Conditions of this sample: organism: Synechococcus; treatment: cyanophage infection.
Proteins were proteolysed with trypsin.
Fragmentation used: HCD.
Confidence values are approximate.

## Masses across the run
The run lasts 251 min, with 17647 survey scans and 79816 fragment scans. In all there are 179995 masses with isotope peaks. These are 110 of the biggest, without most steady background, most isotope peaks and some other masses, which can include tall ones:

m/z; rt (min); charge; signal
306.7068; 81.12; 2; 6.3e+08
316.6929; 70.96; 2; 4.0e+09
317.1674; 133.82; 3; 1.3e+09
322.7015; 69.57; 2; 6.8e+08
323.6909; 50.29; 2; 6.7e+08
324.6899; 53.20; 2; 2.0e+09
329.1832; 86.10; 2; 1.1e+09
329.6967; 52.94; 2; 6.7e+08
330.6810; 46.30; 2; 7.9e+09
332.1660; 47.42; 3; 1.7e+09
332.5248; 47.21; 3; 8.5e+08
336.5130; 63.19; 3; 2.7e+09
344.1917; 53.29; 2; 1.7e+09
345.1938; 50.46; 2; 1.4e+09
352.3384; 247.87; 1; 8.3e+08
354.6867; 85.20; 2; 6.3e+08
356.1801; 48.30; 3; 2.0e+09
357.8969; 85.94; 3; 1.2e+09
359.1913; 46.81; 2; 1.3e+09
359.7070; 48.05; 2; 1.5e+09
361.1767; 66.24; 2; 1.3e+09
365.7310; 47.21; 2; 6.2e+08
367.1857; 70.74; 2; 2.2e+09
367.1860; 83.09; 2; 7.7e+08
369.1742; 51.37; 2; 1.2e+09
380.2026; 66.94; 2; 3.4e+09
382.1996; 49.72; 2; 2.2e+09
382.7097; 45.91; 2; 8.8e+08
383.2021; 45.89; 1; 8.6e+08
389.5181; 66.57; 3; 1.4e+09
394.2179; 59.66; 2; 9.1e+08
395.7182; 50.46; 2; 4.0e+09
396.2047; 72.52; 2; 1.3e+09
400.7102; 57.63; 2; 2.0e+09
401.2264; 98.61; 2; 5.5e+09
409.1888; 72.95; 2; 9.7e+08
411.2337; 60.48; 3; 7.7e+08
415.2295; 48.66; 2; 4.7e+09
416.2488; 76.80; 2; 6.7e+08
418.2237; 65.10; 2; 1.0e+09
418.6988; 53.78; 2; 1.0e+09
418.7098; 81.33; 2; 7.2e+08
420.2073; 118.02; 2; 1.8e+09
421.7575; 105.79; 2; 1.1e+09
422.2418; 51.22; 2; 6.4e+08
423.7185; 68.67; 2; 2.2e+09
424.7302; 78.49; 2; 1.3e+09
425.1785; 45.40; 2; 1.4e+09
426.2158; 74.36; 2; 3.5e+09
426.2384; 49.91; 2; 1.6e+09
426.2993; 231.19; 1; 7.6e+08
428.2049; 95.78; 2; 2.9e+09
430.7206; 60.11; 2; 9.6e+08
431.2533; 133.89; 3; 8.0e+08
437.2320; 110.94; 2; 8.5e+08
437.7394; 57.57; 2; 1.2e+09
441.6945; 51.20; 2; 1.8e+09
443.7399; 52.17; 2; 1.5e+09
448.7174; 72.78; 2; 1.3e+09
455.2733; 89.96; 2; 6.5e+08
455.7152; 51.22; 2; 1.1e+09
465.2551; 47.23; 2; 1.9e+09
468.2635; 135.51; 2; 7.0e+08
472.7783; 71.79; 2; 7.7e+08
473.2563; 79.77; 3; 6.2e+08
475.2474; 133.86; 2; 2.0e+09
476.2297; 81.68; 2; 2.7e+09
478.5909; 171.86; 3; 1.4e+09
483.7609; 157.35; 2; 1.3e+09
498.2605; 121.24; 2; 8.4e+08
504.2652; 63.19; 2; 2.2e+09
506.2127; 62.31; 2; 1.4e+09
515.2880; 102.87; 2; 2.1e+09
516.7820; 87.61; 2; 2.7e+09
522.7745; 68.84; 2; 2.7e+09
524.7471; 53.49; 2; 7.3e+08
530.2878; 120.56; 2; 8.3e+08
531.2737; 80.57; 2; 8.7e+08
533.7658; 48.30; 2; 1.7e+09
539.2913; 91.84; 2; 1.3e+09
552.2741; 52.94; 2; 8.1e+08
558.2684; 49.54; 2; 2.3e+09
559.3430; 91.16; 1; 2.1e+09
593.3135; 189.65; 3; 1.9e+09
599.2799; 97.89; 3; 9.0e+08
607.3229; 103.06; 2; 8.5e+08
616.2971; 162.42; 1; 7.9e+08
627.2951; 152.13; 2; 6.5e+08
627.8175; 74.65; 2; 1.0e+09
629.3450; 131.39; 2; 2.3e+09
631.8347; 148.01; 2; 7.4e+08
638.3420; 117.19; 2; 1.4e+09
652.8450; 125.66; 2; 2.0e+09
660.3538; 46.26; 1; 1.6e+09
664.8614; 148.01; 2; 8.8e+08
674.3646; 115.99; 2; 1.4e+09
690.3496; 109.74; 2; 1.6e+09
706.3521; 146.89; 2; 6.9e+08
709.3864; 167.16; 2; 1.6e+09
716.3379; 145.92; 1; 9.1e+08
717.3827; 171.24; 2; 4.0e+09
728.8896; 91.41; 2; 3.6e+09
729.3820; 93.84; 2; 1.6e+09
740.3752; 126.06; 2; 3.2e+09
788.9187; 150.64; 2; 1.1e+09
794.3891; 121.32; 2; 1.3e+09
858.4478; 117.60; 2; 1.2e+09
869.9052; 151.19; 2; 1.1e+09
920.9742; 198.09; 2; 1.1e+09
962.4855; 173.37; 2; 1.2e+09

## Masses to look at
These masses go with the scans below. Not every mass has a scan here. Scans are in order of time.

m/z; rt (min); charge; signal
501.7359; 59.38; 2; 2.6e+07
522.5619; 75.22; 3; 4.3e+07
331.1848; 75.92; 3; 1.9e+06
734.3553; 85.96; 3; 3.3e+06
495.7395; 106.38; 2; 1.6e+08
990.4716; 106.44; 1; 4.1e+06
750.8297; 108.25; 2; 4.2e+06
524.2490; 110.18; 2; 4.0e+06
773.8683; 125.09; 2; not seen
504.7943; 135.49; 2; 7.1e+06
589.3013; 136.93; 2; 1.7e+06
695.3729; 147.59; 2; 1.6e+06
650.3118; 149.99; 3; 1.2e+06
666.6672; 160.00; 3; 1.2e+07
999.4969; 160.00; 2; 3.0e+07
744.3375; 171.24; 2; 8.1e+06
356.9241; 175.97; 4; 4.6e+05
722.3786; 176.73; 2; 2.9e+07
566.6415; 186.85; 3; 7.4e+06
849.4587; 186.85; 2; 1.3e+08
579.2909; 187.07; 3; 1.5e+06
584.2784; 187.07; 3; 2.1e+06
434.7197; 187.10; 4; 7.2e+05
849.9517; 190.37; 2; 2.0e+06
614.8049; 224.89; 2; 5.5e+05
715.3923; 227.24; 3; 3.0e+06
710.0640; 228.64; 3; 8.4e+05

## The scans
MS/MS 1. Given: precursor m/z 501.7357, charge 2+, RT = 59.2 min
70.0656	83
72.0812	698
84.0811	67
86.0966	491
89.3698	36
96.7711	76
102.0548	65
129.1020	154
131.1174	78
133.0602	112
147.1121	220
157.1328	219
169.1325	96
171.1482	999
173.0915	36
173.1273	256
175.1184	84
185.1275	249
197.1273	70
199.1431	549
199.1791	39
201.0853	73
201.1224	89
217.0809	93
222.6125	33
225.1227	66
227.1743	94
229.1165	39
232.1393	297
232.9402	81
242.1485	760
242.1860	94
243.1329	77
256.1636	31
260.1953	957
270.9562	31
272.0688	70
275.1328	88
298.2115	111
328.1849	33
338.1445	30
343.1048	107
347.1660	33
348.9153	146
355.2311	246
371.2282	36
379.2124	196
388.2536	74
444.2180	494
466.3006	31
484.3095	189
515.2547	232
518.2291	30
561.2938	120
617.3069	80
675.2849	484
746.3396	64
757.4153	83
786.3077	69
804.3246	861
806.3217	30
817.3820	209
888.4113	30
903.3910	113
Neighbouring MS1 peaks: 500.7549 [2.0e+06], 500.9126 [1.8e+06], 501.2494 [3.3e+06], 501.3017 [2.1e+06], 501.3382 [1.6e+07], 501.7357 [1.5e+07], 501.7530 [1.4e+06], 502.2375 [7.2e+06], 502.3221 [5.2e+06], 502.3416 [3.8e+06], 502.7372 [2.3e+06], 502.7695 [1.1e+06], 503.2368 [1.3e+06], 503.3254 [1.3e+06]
Peptide candidates:
  VVEC[+57.0215]APDGR | 0.99
Fragment ions: P immonium at 70.0656, V immonium at 72.0812, E immonium at 102.0548, a2 at 171.1482, y1 at 175.1184, b2 at 199.1431, internal VE-CO at 201.1224, y4++ at 222.6125, internal VE at 229.1165, y2 at 232.1393, b3 at 328.1849, y6++ at 338.1445, y3 at 347.1660, y4 at 444.2180, y5 at 515.2547, y6 at 675.2849, y7 at 804.3246, y8 at 903.3910
Probable co-eluting peptide: LAAEVNNDR, 2+, precursor 501.25. Ions: b2 at 185.1275, b3 at 256.1636, y4 at 518.2291, y6 at 746.3396, y8 at 888.4113

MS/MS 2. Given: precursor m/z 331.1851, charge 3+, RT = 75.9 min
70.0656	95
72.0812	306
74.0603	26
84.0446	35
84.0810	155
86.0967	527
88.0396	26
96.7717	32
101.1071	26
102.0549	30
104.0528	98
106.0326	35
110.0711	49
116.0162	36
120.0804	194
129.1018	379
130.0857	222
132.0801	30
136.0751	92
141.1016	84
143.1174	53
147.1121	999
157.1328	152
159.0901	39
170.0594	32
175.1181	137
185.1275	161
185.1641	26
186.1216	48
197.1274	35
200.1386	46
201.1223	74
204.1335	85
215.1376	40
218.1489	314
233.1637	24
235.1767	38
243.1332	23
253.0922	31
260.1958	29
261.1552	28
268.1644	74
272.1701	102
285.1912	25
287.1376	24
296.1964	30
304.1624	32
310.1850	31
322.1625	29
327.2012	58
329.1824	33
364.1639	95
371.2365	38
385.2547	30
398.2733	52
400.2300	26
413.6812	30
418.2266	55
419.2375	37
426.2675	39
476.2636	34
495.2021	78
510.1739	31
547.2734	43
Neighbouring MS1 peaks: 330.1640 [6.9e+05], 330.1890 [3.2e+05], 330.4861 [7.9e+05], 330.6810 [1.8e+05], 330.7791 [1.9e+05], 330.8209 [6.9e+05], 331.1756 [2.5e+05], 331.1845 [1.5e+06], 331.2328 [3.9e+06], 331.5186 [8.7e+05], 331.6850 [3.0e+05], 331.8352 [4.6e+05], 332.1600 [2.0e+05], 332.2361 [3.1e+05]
Peptide candidates:
  [+57.0215]-VKIVMC[+57.0215]GK | 0.85
  VK[+57.0215]IVMC[+57.0215]GK | 0.05
The doubt is over which residue is modified.
Fragment ions (best match): V immonium at 72.0812, y1++ at 74.0603, K-NH3 immonium at 84.0810, L/I immonium at 86.0967, K immonium at 101.1071, M immonium at 104.0528, a1 at 129.1018, y1-NH3 at 130.0857, y1 at 147.1121, y2-H2O at 186.1216, y2 at 204.1335, b2-NH3 at 268.1644, b2 at 285.1912, y3 at 364.1639, b3 at 398.2733, y7++ at 418.2266, y4 at 495.2021

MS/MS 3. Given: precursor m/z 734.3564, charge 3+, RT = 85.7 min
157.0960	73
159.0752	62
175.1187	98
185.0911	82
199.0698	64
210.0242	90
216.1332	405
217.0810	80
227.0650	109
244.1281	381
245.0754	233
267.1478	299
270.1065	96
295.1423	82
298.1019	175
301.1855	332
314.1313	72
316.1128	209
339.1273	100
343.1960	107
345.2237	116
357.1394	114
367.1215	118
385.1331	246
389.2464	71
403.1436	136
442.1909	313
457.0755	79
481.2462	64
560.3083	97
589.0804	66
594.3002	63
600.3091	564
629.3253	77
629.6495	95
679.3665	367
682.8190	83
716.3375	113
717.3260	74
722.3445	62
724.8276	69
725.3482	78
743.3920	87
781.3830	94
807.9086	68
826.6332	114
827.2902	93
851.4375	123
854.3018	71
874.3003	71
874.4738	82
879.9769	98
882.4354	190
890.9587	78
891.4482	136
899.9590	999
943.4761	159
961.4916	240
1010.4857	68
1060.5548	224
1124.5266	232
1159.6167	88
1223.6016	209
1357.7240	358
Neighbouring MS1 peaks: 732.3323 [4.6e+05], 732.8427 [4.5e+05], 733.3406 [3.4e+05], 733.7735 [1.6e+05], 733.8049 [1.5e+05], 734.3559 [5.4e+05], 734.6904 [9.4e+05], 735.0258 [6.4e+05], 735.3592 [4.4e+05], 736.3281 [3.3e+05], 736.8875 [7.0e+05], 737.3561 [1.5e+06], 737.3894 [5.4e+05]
Peptide candidates:
  EDASPSEQPTVVSEK[+57.0215]ASTPGK | 0.60
  EDASPSEQPTVVSE[+57.0215]KASTPGK | 0.15
  other | 0.25
The doubt is over which residue is modified.
Fragment ions (best match): internal SP-CO at 157.0960, internal AS at 159.0752, internal SP at 185.0911, a2 at 217.0810, b2-H2O at 227.0650, b2 at 245.0754, b3-H2O at 298.1019, y3 at 301.1855, internal PSE at 314.1313, b3 at 316.1128, b4-H2O at 385.1331, b4 at 403.1436, internal PSEQ at 442.1909, y9++ at 481.2462, y6 at 560.3083, y13++ at 679.3665, y14++ at 743.3920, y15++ at 807.9086, b8-NH3 at 827.2902, y16++ at 851.4375, y17-H2O++ at 890.9587, y17-NH3++ at 891.4482, y17++ at 899.9590, y18++ at 943.4761, y9 at 961.4916, y10 at 1060.5548, y11 at 1159.6167, y13 at 1357.7240

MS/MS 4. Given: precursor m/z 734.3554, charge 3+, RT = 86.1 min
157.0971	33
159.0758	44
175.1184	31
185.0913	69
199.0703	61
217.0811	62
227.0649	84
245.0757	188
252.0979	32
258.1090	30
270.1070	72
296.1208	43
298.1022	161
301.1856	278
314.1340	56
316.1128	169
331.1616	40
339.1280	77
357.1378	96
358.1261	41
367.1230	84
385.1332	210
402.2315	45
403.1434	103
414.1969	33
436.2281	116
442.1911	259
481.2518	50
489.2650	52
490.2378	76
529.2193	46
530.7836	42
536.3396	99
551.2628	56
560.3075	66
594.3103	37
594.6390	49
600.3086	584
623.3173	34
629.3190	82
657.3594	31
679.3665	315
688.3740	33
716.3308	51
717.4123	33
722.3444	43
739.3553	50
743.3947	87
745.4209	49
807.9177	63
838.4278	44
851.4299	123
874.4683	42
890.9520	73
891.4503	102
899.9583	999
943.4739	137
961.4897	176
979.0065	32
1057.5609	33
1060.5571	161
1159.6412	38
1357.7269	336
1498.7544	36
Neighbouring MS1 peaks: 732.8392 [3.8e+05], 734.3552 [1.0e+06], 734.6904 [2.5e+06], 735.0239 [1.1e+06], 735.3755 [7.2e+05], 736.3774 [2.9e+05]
Peptide candidates:
  EDASPSEQPTVVSEK[+57.0215]ASTPGK | 0.90
Fragment ions: internal SP-CO at 157.0971, internal AS at 159.0758, internal SP at 185.0913, a2 at 217.0811, b2-H2O at 227.0649, b2 at 245.0757, internal EQ at 258.1090, internal PSE-H2O at 296.1208, b3-H2O at 298.1022, y3 at 301.1856, internal PSE at 314.1340, b3 at 316.1128, b4-H2O at 385.1332, y4 at 402.2315, b4 at 403.1434, internal PSEQ at 442.1911, y9++ at 481.2518, y5 at 489.2650, y10++ at 530.7836, y6 at 560.3075, y18+++ at 629.3190, y13++ at 679.3665, y14++ at 743.3947, y7 at 745.4209, y15++ at 807.9177, y16++ at 851.4299, y17-H2O++ at 890.9520, y17-NH3++ at 891.4503, y17++ at 899.9583, y18++ at 943.4739, y9 at 961.4897, y10 at 1060.5571, y13 at 1357.7269

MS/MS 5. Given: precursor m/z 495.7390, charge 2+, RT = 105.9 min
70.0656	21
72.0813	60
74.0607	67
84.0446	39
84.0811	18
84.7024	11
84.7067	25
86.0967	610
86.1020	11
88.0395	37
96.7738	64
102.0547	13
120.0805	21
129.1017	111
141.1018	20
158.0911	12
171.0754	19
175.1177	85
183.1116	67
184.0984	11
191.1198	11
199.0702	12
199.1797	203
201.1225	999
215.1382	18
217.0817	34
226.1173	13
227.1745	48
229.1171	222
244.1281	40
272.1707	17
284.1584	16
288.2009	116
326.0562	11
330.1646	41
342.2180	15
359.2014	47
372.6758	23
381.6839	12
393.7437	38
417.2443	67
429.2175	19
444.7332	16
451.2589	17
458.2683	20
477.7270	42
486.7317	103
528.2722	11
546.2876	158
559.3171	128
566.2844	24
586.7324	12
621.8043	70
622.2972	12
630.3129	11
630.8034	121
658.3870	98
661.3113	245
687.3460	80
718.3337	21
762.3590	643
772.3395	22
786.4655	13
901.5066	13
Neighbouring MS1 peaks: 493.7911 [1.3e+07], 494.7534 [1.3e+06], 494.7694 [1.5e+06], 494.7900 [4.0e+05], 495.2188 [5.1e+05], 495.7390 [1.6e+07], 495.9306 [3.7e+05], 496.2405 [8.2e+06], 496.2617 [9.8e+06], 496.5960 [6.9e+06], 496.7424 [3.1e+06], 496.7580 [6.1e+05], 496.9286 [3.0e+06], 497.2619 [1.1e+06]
Peptide candidates:
  DLTDEELR | 0.99
Fragment ions: T immonium at 74.0607, E-H2O immonium at 84.0446, L/I immonium at 86.0967, a1 at 88.0395, E immonium at 102.0547, y1-NH3 at 158.0911, y1 at 175.1177, internal TD-H2O at 199.0702, a2 at 201.1225, internal LT at 215.1382, internal TD at 217.0817, b2 at 229.1171, y2 at 288.2009, b3 at 330.1646, y6-H2O++ at 372.6758, y6++ at 381.6839, y3 at 417.2443, y7-H2O++ at 429.2175, prec-H2O++ at 486.7317, y4-H2O at 528.2722, y4 at 546.2876, y5 at 661.3113, y6 at 762.3590

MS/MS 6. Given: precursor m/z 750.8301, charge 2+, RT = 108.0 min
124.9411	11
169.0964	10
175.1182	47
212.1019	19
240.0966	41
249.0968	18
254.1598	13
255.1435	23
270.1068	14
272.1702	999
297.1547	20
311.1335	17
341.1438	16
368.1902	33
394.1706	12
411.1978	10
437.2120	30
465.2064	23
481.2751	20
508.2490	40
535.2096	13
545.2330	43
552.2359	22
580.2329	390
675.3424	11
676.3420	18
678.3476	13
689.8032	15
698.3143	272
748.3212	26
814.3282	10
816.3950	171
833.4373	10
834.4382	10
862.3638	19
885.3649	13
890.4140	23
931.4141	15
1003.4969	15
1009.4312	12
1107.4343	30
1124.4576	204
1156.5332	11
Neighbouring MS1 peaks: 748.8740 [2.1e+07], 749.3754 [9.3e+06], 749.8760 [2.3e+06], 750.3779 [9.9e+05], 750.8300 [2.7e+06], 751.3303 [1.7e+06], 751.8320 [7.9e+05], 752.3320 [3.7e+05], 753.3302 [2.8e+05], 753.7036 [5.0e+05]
Peptide candidates: unknown

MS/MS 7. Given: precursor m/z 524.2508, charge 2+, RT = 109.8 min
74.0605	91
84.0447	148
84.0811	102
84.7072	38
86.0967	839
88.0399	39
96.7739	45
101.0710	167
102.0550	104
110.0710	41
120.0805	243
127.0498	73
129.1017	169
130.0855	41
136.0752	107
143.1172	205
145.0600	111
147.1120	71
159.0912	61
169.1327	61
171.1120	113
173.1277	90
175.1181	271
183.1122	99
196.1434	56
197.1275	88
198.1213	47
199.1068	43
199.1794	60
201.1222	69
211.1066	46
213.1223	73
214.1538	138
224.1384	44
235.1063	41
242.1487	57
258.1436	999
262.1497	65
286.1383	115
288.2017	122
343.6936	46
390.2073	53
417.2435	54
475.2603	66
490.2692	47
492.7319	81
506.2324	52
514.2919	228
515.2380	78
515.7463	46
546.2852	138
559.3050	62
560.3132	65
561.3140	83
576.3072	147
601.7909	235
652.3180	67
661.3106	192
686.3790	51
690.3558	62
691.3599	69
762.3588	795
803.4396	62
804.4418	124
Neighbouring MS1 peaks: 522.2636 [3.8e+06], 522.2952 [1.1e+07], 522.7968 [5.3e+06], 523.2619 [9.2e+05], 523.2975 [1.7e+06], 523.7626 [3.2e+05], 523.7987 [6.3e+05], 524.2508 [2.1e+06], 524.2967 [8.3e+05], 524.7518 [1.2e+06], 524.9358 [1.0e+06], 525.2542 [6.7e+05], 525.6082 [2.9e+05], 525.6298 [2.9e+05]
Relative to scan 5, this peptide measures about 57.02 Da heavier. The peaks in common include scan 5's y1, y2, y3, y4, y5 and y6. Shifted by that mass: that scan's b2 to 286.1383.
Peptide candidates:
  [+57.0215]-DLTDEELR | 0.55
  D[+57.0215]LTDEELR | 0.15
  other | 0.30
The doubt is over which residue is modified.
Fragment ions (best match): T immonium at 74.0605, E-H2O immonium at 84.0447, L/I immonium at 86.0967, D immonium at 88.0399, E immonium at 102.0550, a1 at 145.0600, y1 at 175.1181, a2 at 258.1436, b2 at 286.1383, y2 at 288.2017, y3 at 417.2435, prec-H2O++ at 515.2380, y4 at 546.2852, y5 at 661.3106, y6 at 762.3588

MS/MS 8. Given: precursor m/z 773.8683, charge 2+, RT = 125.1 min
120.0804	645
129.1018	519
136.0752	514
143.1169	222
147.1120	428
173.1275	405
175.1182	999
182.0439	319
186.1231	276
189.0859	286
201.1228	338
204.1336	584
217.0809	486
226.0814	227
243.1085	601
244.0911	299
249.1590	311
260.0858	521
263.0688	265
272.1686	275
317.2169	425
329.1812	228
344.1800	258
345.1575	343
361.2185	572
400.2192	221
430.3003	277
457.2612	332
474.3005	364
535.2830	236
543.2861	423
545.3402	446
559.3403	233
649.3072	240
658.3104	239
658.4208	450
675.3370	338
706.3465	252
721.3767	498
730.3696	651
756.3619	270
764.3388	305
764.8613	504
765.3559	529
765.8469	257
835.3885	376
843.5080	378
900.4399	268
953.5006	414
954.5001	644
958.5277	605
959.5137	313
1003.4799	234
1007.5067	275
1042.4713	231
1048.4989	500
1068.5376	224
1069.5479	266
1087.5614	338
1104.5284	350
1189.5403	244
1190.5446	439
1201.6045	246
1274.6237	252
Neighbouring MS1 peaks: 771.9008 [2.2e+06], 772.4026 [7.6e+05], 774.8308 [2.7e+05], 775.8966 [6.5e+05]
Peptide candidates:
  SEENEDGQLALSVR | 0.99
Fragment ions: y1 at 175.1182, a2 at 189.0859, b2 at 217.0809, y3 at 361.2185, y4 at 474.3005, y10-H2O++ at 535.2830, y5 at 545.3402, y6 at 658.4208, prec-H2O++ at 764.8613, prec-NH3++ at 765.3559, y8 at 843.5080, y9 at 958.5277, y10-H2O at 1069.5479, y10 at 1087.5614, y11 at 1201.6045

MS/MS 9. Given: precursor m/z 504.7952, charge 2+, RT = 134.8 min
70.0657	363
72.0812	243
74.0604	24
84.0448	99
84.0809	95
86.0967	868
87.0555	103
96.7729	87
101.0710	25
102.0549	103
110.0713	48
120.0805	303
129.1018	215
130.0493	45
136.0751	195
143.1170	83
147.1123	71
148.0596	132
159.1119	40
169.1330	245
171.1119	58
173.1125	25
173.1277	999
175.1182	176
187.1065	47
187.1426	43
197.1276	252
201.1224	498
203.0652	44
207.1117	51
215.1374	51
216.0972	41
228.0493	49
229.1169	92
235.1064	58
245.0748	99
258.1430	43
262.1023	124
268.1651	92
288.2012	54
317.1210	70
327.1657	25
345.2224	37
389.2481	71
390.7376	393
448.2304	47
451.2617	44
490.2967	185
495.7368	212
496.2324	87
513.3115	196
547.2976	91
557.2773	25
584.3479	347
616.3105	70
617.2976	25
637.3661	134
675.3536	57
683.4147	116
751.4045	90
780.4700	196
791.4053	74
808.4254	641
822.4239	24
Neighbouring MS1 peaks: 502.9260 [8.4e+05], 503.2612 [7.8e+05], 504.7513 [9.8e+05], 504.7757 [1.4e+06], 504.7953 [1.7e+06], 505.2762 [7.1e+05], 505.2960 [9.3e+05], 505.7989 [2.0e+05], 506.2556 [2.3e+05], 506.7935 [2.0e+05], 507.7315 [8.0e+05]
Peptide candidates:
  DLPVAPQLR | 0.99
Fragment ions: P immonium at 70.0657, V immonium at 72.0812, Q-NH3 immonium at 84.0448, L/I immonium at 86.0967, Q immonium at 101.0710, y1 at 175.1182, a2 at 201.1224, b2 at 229.1169, internal PVA at 268.1651, y2 at 288.2012, y7++ at 390.7376, y4 at 513.3115, y5 at 584.3479, y6 at 683.4147, y7 at 780.4700
Probable co-eluting peptide: SLGNFTTIR, 2+, precursor 504.77. Ions: b3 at 258.1430, y3 at 389.2481, y4 at 490.2967, y5 at 637.3661, y6 at 751.4045, y7 at 808.4254

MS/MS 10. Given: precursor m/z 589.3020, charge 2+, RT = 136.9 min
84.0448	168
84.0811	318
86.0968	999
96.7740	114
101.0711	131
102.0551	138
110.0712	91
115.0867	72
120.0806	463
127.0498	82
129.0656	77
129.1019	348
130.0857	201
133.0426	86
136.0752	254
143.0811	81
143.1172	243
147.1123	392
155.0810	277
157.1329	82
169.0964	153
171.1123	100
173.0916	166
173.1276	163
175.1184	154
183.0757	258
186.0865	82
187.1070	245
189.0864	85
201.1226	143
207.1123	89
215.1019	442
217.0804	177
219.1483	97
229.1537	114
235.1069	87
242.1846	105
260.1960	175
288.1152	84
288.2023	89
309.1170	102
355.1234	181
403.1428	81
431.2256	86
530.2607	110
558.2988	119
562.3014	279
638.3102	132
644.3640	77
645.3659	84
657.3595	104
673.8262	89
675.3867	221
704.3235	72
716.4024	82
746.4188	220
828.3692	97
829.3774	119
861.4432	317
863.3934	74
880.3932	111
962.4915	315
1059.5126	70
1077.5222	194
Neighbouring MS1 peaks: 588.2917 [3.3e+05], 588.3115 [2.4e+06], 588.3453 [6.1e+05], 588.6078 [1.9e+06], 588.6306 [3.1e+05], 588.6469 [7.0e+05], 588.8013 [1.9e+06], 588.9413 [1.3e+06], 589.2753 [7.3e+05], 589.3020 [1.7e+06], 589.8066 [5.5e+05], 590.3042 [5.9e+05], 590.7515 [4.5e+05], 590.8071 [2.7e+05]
Peptide candidates:
  VDTDAIC[+57.0215]AAIK via the M+1 peak | 0.99
Fragment ions: K-NH3 immonium at 84.0811, L/I immonium at 86.0968, y1-H2O at 129.1019, y1-NH3 at 130.0857, C(cam) immonium at 133.0426, y1 at 147.1123, a2 at 187.1070, b2 at 215.1019, y2-H2O at 242.1846, y2 at 260.1960, internal DTDA at 403.1428, y8++ at 431.2256, y10-H2O++ at 530.2607, y5 at 562.3014, y6 at 675.3867, y7 at 746.4188, y8 at 861.4432, y9 at 962.4915, y10-H2O at 1059.5126, y10 at 1077.5222

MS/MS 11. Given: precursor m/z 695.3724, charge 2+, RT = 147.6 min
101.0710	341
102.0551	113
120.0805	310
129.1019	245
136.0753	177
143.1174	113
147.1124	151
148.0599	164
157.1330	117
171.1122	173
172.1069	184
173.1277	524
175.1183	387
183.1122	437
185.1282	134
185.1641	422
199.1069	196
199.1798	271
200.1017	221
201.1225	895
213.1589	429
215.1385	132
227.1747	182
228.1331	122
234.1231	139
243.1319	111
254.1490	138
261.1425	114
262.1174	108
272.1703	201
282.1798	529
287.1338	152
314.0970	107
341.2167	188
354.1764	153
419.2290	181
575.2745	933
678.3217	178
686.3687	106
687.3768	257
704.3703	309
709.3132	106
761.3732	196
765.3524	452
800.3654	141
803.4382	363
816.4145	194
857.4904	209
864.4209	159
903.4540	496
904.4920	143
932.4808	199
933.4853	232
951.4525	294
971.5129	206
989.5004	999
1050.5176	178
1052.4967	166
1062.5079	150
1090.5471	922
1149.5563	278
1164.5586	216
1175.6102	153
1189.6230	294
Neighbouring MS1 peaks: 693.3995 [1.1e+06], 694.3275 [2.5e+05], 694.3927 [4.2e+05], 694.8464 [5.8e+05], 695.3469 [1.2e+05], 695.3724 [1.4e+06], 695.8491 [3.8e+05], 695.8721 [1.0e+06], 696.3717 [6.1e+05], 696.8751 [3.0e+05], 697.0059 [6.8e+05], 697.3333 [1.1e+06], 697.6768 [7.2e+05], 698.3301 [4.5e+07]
Peptide candidates:
  VTVTGEVERPGVF | 0.99
Fragment ions: E immonium at 102.0551, F immonium at 120.0805, a2 at 173.1277, b2-H2O at 183.1122, b2 at 201.1225, internal PGV at 254.1490, b3-H2O at 282.1798, y4 at 419.2290, b7 at 686.3687, y6 at 704.3703, y7 at 803.4382, y8 at 932.4808, y8 isotope at 933.4853, b9 at 971.5129, y9 at 989.5004, y10 at 1090.5471, y11 at 1189.6230

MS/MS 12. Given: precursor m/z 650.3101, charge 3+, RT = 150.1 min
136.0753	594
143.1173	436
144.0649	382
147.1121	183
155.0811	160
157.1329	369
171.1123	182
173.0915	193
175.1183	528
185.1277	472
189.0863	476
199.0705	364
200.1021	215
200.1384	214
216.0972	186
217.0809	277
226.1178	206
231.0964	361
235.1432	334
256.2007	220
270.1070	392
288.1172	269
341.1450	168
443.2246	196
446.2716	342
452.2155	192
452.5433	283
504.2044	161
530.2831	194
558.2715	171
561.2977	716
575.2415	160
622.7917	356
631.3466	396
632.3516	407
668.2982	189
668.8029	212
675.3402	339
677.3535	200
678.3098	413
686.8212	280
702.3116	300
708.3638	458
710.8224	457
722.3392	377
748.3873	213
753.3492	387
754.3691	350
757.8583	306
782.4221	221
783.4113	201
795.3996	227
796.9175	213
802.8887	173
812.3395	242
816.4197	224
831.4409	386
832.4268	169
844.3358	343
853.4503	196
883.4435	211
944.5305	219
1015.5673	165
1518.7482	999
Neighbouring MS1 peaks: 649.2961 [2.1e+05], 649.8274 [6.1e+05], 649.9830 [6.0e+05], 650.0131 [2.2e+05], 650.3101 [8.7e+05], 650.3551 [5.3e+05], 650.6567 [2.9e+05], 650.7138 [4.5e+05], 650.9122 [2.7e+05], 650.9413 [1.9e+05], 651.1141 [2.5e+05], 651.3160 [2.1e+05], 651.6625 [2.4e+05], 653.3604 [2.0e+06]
Peptide candidates:
  SGAQVAVIDNLC[+57.0215]HSYGEK via the M+1 peak | 0.65
  other | 0.35
Fragment ions: Y immonium at 136.0753, y1 at 147.1121, b3 at 216.0972, b5 at 443.2246, y11++ at 668.2982, y11++ isotope at 668.8029, y6-H2O at 702.3116, y13++ at 753.3492, y14++ at 802.8887

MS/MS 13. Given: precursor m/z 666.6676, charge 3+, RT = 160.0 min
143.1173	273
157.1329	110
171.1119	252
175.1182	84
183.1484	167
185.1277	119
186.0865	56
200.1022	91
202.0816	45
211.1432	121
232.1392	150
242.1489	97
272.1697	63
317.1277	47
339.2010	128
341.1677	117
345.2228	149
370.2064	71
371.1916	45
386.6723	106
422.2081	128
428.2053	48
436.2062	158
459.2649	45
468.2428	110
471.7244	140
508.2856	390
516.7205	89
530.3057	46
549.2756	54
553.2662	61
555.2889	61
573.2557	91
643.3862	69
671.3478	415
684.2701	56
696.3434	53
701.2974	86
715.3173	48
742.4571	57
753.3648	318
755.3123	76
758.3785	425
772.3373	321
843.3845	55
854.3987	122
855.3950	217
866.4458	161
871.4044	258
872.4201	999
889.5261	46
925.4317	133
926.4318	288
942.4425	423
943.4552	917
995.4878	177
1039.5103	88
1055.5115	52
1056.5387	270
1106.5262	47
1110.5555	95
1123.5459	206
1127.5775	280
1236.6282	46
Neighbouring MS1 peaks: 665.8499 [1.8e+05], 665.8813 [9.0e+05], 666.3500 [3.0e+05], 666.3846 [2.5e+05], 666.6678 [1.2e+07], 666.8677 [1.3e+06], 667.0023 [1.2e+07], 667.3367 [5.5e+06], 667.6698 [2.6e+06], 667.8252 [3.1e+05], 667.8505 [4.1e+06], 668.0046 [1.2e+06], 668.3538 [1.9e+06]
Peptide candidates:
  AVAQGQC[+57.0215]GVALANSYYLGR | 0.99
Fragment ions: a2 at 143.1173, internal AL-CO at 157.1329, b2 at 171.1119, y1 at 175.1182, internal AL at 185.1277, internal QG at 186.0865, internal AQ at 200.1022, internal NS at 202.0816, y2 at 232.1392, b3 at 242.1489, internal C[+57.0215]GV at 317.1277, y3 at 345.2228, b4 at 370.2064, y7-NH3++ at 428.2053, y4 at 508.2856, b6 at 555.2889, y5 at 671.3478, b7 at 715.3173, b8-NH3 at 755.3123, y6 at 758.3785, b8 at 772.3373, y7-NH3 at 855.3950, b9 at 871.4044, y7 at 872.4201, y8-NH3 at 926.4318, b10 at 942.4425, y8 at 943.4552, y9-NH3 at 1039.5103, y9 at 1056.5387, y10-NH3 at 1110.5555, y10 at 1127.5775

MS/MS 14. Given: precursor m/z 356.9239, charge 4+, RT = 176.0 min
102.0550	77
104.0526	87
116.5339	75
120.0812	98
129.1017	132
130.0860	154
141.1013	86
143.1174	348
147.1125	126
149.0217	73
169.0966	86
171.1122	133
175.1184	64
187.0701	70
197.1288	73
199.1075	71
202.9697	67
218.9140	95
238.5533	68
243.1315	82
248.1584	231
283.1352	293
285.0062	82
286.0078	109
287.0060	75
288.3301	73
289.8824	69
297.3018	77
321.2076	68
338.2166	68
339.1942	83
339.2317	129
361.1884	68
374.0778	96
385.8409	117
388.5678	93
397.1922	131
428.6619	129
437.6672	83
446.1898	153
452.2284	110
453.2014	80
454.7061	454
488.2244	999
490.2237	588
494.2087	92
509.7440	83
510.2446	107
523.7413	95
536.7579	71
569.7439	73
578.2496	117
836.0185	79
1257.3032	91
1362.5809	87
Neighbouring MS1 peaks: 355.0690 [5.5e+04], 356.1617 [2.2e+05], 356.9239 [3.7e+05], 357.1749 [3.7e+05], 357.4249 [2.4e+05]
Peptide candidates:
  GLVPAIEAADAMTK plus a calcium ion in place of two protons (+37.947 Da), site not determined | 0.90
Fragment ions: M immonium at 104.0526, y1-H2O at 129.1017, y1-NH3 at 130.0860, a2 at 143.1174, y1 at 147.1125, b2 at 171.1122, y2 at 248.1584, y5++ at 283.1352, y3-H2O at 361.1884, y8-H2O++ at 428.6619, y8++ at 437.6672, y9++ at 494.2087, y11-NH3++ at 569.7439, y11++ at 578.2496

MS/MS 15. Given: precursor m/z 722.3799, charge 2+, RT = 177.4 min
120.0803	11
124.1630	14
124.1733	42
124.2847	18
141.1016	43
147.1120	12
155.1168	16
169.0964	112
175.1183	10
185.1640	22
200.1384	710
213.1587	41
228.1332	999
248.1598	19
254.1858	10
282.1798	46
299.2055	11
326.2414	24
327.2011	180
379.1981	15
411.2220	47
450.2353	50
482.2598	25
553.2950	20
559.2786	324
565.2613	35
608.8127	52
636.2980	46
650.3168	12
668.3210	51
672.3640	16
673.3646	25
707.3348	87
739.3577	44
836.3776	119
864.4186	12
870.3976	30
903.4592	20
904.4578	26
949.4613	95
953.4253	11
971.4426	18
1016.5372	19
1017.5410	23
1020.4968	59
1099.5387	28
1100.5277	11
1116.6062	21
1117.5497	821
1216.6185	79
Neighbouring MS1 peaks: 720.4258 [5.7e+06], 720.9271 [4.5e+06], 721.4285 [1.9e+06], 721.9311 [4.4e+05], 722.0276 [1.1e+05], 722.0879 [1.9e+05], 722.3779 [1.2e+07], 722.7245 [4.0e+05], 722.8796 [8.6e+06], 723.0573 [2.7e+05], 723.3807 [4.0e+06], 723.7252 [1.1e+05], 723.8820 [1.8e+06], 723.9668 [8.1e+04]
Peptide candidates:
  [+57.0215]-GLVPAIEAADAMTK | 0.70
  other | 0.30
Fragment ions: internal PA-CO at 141.1016, y1 at 147.1120, internal PA at 169.0964, internal LV-CO at 185.1640, a2 at 200.1384, internal LV at 213.1587, b2 at 228.1332, y2 at 248.1598, internal PAI at 282.1798, a3 at 299.2055, b3 at 327.2011, y3 at 379.1981, internal PAIE at 411.2220, y4 at 450.2353, internal PAIEA at 482.2598, internal PAIEAA at 553.2950, y11++ at 559.2786, y5 at 565.2613, y12++ at 608.8127, y6 at 636.2980, y7 at 707.3348, y8 at 836.3776, y9 at 949.4613, y10 at 1020.4968, y11-H2O at 1099.5387, y11-NH3 at 1100.5277, y11 at 1117.5497, y12 at 1216.6185

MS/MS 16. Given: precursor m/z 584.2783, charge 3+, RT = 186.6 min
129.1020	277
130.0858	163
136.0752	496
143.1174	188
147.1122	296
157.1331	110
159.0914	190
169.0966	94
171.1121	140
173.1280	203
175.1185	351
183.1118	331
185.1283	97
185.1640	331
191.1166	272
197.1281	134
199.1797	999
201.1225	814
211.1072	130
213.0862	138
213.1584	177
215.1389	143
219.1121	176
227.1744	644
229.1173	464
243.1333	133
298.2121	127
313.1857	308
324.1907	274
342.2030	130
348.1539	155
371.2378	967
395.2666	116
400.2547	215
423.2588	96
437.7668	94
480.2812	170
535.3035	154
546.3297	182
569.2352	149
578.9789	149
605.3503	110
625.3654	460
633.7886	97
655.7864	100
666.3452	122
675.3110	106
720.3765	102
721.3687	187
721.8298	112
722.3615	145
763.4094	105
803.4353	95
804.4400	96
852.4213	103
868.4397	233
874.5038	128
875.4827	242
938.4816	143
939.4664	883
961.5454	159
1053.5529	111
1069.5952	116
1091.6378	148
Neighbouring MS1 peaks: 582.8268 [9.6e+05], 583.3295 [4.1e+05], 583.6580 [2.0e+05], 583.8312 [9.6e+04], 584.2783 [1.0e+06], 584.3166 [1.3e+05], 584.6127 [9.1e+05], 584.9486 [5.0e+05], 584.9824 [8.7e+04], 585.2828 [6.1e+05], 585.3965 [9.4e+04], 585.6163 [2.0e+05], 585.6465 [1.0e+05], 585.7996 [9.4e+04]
Peptide candidates:
  EVLVGIEFDAPQGPVK with an iron(III) ion in place of three protons (+52.911 Da); the site is not settled | 0.40
  other | 0.60
Fragment ions: y1-H2O at 129.1020, y1-NH3 at 130.0858, y1 at 147.1122, a2 at 201.1225, b2-H2O at 211.1072, b2 at 229.1173, y6++ at 313.1857, b3-H2O at 324.1907, b3 at 342.2030, y4 at 400.2547, b4-H2O at 423.2588, b5-H2O at 480.2812, y6 at 625.3654, y12++ at 655.7864

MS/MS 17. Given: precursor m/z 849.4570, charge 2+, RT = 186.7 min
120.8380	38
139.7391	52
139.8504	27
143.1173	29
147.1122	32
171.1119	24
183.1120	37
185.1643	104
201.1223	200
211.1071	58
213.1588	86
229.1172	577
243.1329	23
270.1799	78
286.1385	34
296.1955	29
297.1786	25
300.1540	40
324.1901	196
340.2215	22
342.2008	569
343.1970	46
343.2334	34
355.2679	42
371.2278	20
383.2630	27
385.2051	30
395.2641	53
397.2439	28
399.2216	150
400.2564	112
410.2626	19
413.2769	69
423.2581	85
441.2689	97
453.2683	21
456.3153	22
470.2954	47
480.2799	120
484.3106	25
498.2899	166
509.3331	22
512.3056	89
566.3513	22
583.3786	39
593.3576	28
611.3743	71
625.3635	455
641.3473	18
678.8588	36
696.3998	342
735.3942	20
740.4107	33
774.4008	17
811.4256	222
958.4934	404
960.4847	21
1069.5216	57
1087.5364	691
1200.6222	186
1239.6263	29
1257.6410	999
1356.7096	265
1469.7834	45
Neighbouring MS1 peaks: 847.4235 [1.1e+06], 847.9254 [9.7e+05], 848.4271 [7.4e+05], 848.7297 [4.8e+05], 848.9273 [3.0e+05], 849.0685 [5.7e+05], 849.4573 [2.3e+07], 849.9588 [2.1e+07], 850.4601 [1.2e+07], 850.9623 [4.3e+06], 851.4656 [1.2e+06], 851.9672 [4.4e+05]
Peptide candidates:
  EVLVGIEFDAPQGPVK | 0.99
Fragment ions: internal GI-CO at 143.1173, y1 at 147.1122, internal GI at 171.1119, internal VL-CO at 185.1643, a2 at 201.1223, b2-H2O at 211.1071, internal VL at 213.1588, b2 at 229.1172, internal IE at 243.1329, internal LVG at 270.1799, internal GIE at 300.1540, b3-H2O at 324.1901, b3 at 342.2008, y3 at 343.2334, internal LVGI at 383.2630, internal VGIE at 399.2216, y4 at 400.2564, a4 at 413.2769, b4-H2O at 423.2581, b4 at 441.2689, a5 at 470.2954, b5-H2O at 480.2799, b5 at 498.2899, a6 at 583.3786, b6-H2O at 593.3576, b6 at 611.3743, y6 at 625.3635, y13++ at 678.8588, y7 at 696.3998, y14++ at 735.3942, b7 at 740.4107, y8 at 811.4256, y9 at 958.4934, y10-H2O at 1069.5216, y10 at 1087.5364, y11 at 1200.6222, y12-H2O at 1239.6263, y12 at 1257.6410, y13 at 1356.7096, y14 at 1469.7834

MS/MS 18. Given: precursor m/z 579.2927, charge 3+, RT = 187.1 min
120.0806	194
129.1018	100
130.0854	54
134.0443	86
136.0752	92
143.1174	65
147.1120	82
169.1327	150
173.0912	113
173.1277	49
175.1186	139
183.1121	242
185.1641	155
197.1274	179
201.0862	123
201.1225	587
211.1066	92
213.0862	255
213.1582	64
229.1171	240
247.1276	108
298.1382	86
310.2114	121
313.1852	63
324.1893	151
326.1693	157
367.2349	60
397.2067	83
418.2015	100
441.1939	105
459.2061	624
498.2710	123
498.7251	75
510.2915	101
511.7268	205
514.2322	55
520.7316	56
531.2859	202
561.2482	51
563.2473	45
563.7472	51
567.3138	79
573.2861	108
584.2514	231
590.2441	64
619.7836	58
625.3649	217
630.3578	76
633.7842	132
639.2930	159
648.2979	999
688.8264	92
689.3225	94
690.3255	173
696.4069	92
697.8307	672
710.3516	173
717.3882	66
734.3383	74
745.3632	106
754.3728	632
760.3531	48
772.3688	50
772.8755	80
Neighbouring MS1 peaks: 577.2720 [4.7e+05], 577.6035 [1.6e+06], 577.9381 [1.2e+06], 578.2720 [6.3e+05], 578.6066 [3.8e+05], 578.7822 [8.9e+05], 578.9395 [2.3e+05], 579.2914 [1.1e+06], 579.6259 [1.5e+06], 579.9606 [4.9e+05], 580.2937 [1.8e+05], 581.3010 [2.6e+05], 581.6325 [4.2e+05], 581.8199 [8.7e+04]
Against scan 17, this peptide measures about 37.96 Da heavier. The peaks in common include scan 17's b2, y1, y6 and y7. Shifted by that mass, divided by the ion's charge: that scan's y13++ to 697.8307, y14++ to 754.3728.
Peptide candidates:
  EVLVGIEFDAPQGPVK plus a potassium ion in place of a proton (+37.956 Da), site not determined | 0.90
Fragment ions: F immonium at 120.0806, y1-H2O at 129.1018, y1-NH3 at 130.0854, y1 at 147.1120, internal PV-CO at 169.1327, internal VL-CO at 185.1641, internal PV at 197.1274, a2 at 201.1225, b2-H2O at 211.1066, internal VL at 213.1582, b2 at 229.1171, y6++ at 313.1852, b3-H2O at 324.1893, y9++ at 498.7251, y10++ at 563.2473, y10++ isotope at 563.7472, prec-H2O+++ at 573.2861, y11++ at 619.7836, y6 at 625.3649, y12-H2O++ at 639.2930, y12++ at 648.2979, y13-H2O++ at 688.8264, y13-NH3++ at 689.3225, y7 at 696.4069, y13++ at 697.8307, y14-H2O++ at 745.3632, y14++ at 754.3728

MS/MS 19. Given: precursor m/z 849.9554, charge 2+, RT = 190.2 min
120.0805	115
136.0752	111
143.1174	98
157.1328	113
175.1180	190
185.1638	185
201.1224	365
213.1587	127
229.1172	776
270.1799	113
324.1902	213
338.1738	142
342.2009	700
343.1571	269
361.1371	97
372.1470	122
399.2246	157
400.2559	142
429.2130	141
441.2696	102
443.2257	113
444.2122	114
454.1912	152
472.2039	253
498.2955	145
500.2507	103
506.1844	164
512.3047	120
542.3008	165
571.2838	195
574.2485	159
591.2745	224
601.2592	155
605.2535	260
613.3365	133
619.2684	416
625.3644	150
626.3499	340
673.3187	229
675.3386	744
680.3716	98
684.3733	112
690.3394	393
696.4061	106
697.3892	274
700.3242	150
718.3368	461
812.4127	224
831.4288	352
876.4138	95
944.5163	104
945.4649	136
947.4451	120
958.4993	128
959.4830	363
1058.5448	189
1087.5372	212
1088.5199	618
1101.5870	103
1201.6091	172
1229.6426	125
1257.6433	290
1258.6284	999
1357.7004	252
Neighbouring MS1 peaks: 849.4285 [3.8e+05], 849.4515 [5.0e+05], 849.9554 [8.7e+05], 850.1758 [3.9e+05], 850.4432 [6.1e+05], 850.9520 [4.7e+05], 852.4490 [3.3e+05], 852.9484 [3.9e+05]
Against scan 17, this peptide measures about 1.00 Da heavier. Recurring here: that scan's b2, b3, b4, b5 and y4. Shifted by that mass: scan 17's y6 to 626.3499, y7 to 697.3892, y8 to 812.4127, y9 to 959.4830, y10 to 1088.5199.
Peptide candidates:
  EVLVGIEFDAPQ[+0.9840]GPVK | 0.95
Fragment ions: F immonium at 120.0805, internal VL-CO at 185.1638, a2 at 201.1224, internal VL at 213.1587, b2 at 229.1172, internal LVG at 270.1799, b3-H2O at 324.1902, b3 at 342.2009, internal VGIE at 399.2246, y4 at 400.2559, b4 at 441.2696, b5 at 498.2955, y6 at 626.3499, y7 at 697.3892, y8 at 812.4127, y9 at 959.4830, y10 at 1088.5199, y11 at 1201.6091, y12 at 1258.6284, y13 at 1357.7004

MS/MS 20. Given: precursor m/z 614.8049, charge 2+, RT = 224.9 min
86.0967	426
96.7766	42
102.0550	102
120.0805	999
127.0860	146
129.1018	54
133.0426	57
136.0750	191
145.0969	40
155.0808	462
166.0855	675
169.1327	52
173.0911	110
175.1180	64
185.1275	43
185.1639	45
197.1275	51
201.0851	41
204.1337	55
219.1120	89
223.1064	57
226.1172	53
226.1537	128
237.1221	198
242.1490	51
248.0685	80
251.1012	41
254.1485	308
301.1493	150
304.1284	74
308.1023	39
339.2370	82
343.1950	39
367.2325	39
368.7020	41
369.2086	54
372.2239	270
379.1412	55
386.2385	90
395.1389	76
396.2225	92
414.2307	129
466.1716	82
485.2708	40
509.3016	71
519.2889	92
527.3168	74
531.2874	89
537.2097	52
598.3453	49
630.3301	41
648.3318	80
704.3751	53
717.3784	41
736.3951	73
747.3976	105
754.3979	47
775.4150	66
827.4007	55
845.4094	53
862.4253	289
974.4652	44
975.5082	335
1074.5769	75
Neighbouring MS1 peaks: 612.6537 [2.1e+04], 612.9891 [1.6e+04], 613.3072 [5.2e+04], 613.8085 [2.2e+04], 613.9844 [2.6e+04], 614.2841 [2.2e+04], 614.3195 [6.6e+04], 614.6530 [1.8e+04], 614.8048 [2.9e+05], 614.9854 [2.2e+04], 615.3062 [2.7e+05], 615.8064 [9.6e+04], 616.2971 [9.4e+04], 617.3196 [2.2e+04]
Peptide candidates:
  ATAGILASC[+57.0215]FAF | 0.99
Fragment ions: L/I immonium at 86.0967, F immonium at 120.0805, C(cam) immonium at 133.0426, a2 at 145.0969, b2-H2O at 155.0808, y1 at 166.0855, b2 at 173.0911, internal LA at 185.1275, y2-H2O at 219.1120, b3-H2O at 226.1172, y2 at 237.1221, internal AGI at 242.1490, internal SC[+57.0215] at 248.0685, b4 at 301.1493, internal C[+57.0215]F at 308.1023, internal TAGI at 343.1950, internal C[+57.0215]FA at 379.1412, a5 at 386.2385, internal SC[+57.0215]F at 395.1389, b5-H2O at 396.2225, b5 at 414.2307, internal ASC[+57.0215]F at 466.1716, b6-H2O at 509.3016, b6 at 527.3168, b9-H2O at 827.4007, b9 at 845.4094, b10-H2O at 974.4652

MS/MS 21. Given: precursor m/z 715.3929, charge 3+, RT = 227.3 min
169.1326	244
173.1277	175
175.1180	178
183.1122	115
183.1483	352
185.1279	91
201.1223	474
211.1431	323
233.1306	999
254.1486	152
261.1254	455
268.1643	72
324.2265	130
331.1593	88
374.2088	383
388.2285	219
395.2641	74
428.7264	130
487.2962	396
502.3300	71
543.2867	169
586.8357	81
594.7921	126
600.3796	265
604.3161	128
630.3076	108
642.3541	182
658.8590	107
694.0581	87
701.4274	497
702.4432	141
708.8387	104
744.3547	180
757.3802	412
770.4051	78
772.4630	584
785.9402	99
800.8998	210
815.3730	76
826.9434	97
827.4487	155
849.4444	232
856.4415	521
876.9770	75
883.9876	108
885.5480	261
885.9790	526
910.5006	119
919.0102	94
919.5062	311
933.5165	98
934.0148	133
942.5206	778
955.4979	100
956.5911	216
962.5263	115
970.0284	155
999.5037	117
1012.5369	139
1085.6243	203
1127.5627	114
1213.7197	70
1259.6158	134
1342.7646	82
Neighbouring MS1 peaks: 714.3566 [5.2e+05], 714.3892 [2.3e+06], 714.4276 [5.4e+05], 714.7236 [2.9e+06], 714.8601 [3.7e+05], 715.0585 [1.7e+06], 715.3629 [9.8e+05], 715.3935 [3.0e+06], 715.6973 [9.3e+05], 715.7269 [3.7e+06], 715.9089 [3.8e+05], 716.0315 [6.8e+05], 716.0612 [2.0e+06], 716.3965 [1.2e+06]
Peptide candidates:
  M[+15.9949]IIAEDIEKEALATLVVNR | 0.99
Fragment ions: y1 at 175.1180, internal IA at 185.1279, a2 at 233.1306, b2 at 261.1254, b3 at 374.2088, y3 at 388.2285, y4 at 487.2962, b10++ at 594.7921, y5 at 600.3796, b11++ at 630.3076, prec-CH4SO+++ at 694.0581, y6 at 701.4274, y7 at 772.4630, y14++ at 785.9402, y16-H2O++ at 876.9770, y8 at 885.5480, y16++ at 885.9790, b17-H2O++ at 919.5062, y17-H2O++ at 933.5165, y17-NH3++ at 934.0148, y17++ at 942.5206, y9 at 956.5911, y10 at 1085.6243, y11 at 1213.7197, b11 at 1259.6158, y12 at 1342.7646

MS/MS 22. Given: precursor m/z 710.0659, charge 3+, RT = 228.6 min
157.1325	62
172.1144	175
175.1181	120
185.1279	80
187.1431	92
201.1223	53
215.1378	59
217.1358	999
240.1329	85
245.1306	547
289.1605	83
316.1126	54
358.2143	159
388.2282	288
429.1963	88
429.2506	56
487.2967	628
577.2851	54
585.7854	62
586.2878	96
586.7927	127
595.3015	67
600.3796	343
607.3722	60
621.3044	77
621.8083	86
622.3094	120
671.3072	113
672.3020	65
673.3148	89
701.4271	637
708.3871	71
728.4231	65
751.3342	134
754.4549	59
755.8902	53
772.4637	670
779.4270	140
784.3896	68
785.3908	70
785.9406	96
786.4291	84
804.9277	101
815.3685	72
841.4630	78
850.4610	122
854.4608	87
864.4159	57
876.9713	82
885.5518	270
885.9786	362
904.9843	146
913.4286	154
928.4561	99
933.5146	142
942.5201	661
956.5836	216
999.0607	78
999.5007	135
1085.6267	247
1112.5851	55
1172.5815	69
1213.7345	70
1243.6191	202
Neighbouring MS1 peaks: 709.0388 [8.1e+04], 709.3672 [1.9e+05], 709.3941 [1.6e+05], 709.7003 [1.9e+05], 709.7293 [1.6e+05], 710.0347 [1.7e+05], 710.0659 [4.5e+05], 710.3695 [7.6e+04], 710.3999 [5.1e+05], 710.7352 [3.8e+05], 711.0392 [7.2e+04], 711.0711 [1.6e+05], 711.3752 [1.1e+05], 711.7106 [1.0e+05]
Compared with scan 21, this peptide measures about 15.98 Da lighter. Recurring here: scan 21's y6, y7, y8, y9, y10, y14++, y16++ and y17++. Moved by the same mass, divided by the ion's charge: that scan's b10++ to 586.7927, b11 to 1243.6191, b11++ to 622.3094.
Peptide candidates:
  MIIAEDIEKEALATLVVNR | 0.90
Fragment ions: internal IA-CO at 157.1325, y1 at 175.1181, internal IA at 185.1279, internal TL-CO at 187.1431, internal TL at 215.1378, a2 at 217.1358, b2 at 245.1306, y2 at 289.1605, internal AED at 316.1126, b3 at 358.2143, y3 at 388.2282, internal IAED at 429.1963, b4 at 429.2506, y4 at 487.2967, b10++ at 586.7927, y5 at 600.3796, b11++ at 622.3094, b6 at 673.3148, y6 at 701.4271, y13++ at 728.4231, y7-H2O at 754.4549, b14-H2O++ at 755.8902, y7 at 772.4637, y14++ at 785.9406, y15-H2O++ at 841.4630, y15++ at 850.4610, y16-H2O++ at 876.9713, y8 at 885.5518, y16++ at 885.9786, y17-H2O++ at 933.5146, y17++ at 942.5201, y9 at 956.5836, y18++ at 999.0607, y10 at 1085.6267, b10 at 1172.5815, b11 at 1243.6191

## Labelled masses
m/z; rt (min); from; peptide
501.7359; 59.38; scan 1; VVEC[+57.0215]APDGR
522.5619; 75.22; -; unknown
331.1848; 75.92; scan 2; [+57.0215]-VKIVMC[+57.0215]GK (site uncertain)
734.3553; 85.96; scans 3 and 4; EDASPSEQPTVVSEK[+57.0215]ASTPGK
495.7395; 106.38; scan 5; DLTDEELR
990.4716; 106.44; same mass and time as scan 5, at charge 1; DLTDEELR
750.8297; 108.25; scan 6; unknown
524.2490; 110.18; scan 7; [+57.0215]-DLTDEELR (uncertain)
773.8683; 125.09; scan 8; SEENEDGQLALSVR
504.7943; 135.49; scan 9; DLPVAPQLR
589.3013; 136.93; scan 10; VDTDAIC[+57.0215]AAIK via the M+1 peak
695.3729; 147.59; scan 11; VTVTGEVERPGVF
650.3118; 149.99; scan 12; SGAQVAVIDNLC[+57.0215]HSYGEK via the M+1 peak (uncertain)
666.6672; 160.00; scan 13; AVAQGQC[+57.0215]GVALANSYYLGR
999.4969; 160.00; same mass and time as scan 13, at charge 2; AVAQGQC[+57.0215]GVALANSYYLGR
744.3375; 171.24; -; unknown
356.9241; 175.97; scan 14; GLVPAIEAADAMTK with a calcium ion in place of two protons (+37.947 Da); the site is not settled
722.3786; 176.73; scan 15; [+57.0215]-GLVPAIEAADAMTK (uncertain)
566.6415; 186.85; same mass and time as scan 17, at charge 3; EVLVGIEFDAPQGPVK
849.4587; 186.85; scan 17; EVLVGIEFDAPQGPVK
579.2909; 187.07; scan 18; EVLVGIEFDAPQGPVK with a potassium ion in place of a proton (+37.956 Da); the site is not settled
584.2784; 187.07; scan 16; EVLVGIEFDAPQGPVK and an iron(III) ion in place of three protons (+52.911 Da), position not fixed by the fragments (only a guess)
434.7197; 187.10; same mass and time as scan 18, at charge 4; EVLVGIEFDAPQGPVK with a potassium ion in place of a proton (+37.956 Da); the site is not settled
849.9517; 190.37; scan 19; EVLVGIEFDAPQ[+0.9840]GPVK
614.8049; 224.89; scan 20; ATAGILASC[+57.0215]FAF
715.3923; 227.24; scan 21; M[+15.9949]IIAEDIEKEALATLVVNR
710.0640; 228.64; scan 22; MIIAEDIEKEALATLVVNR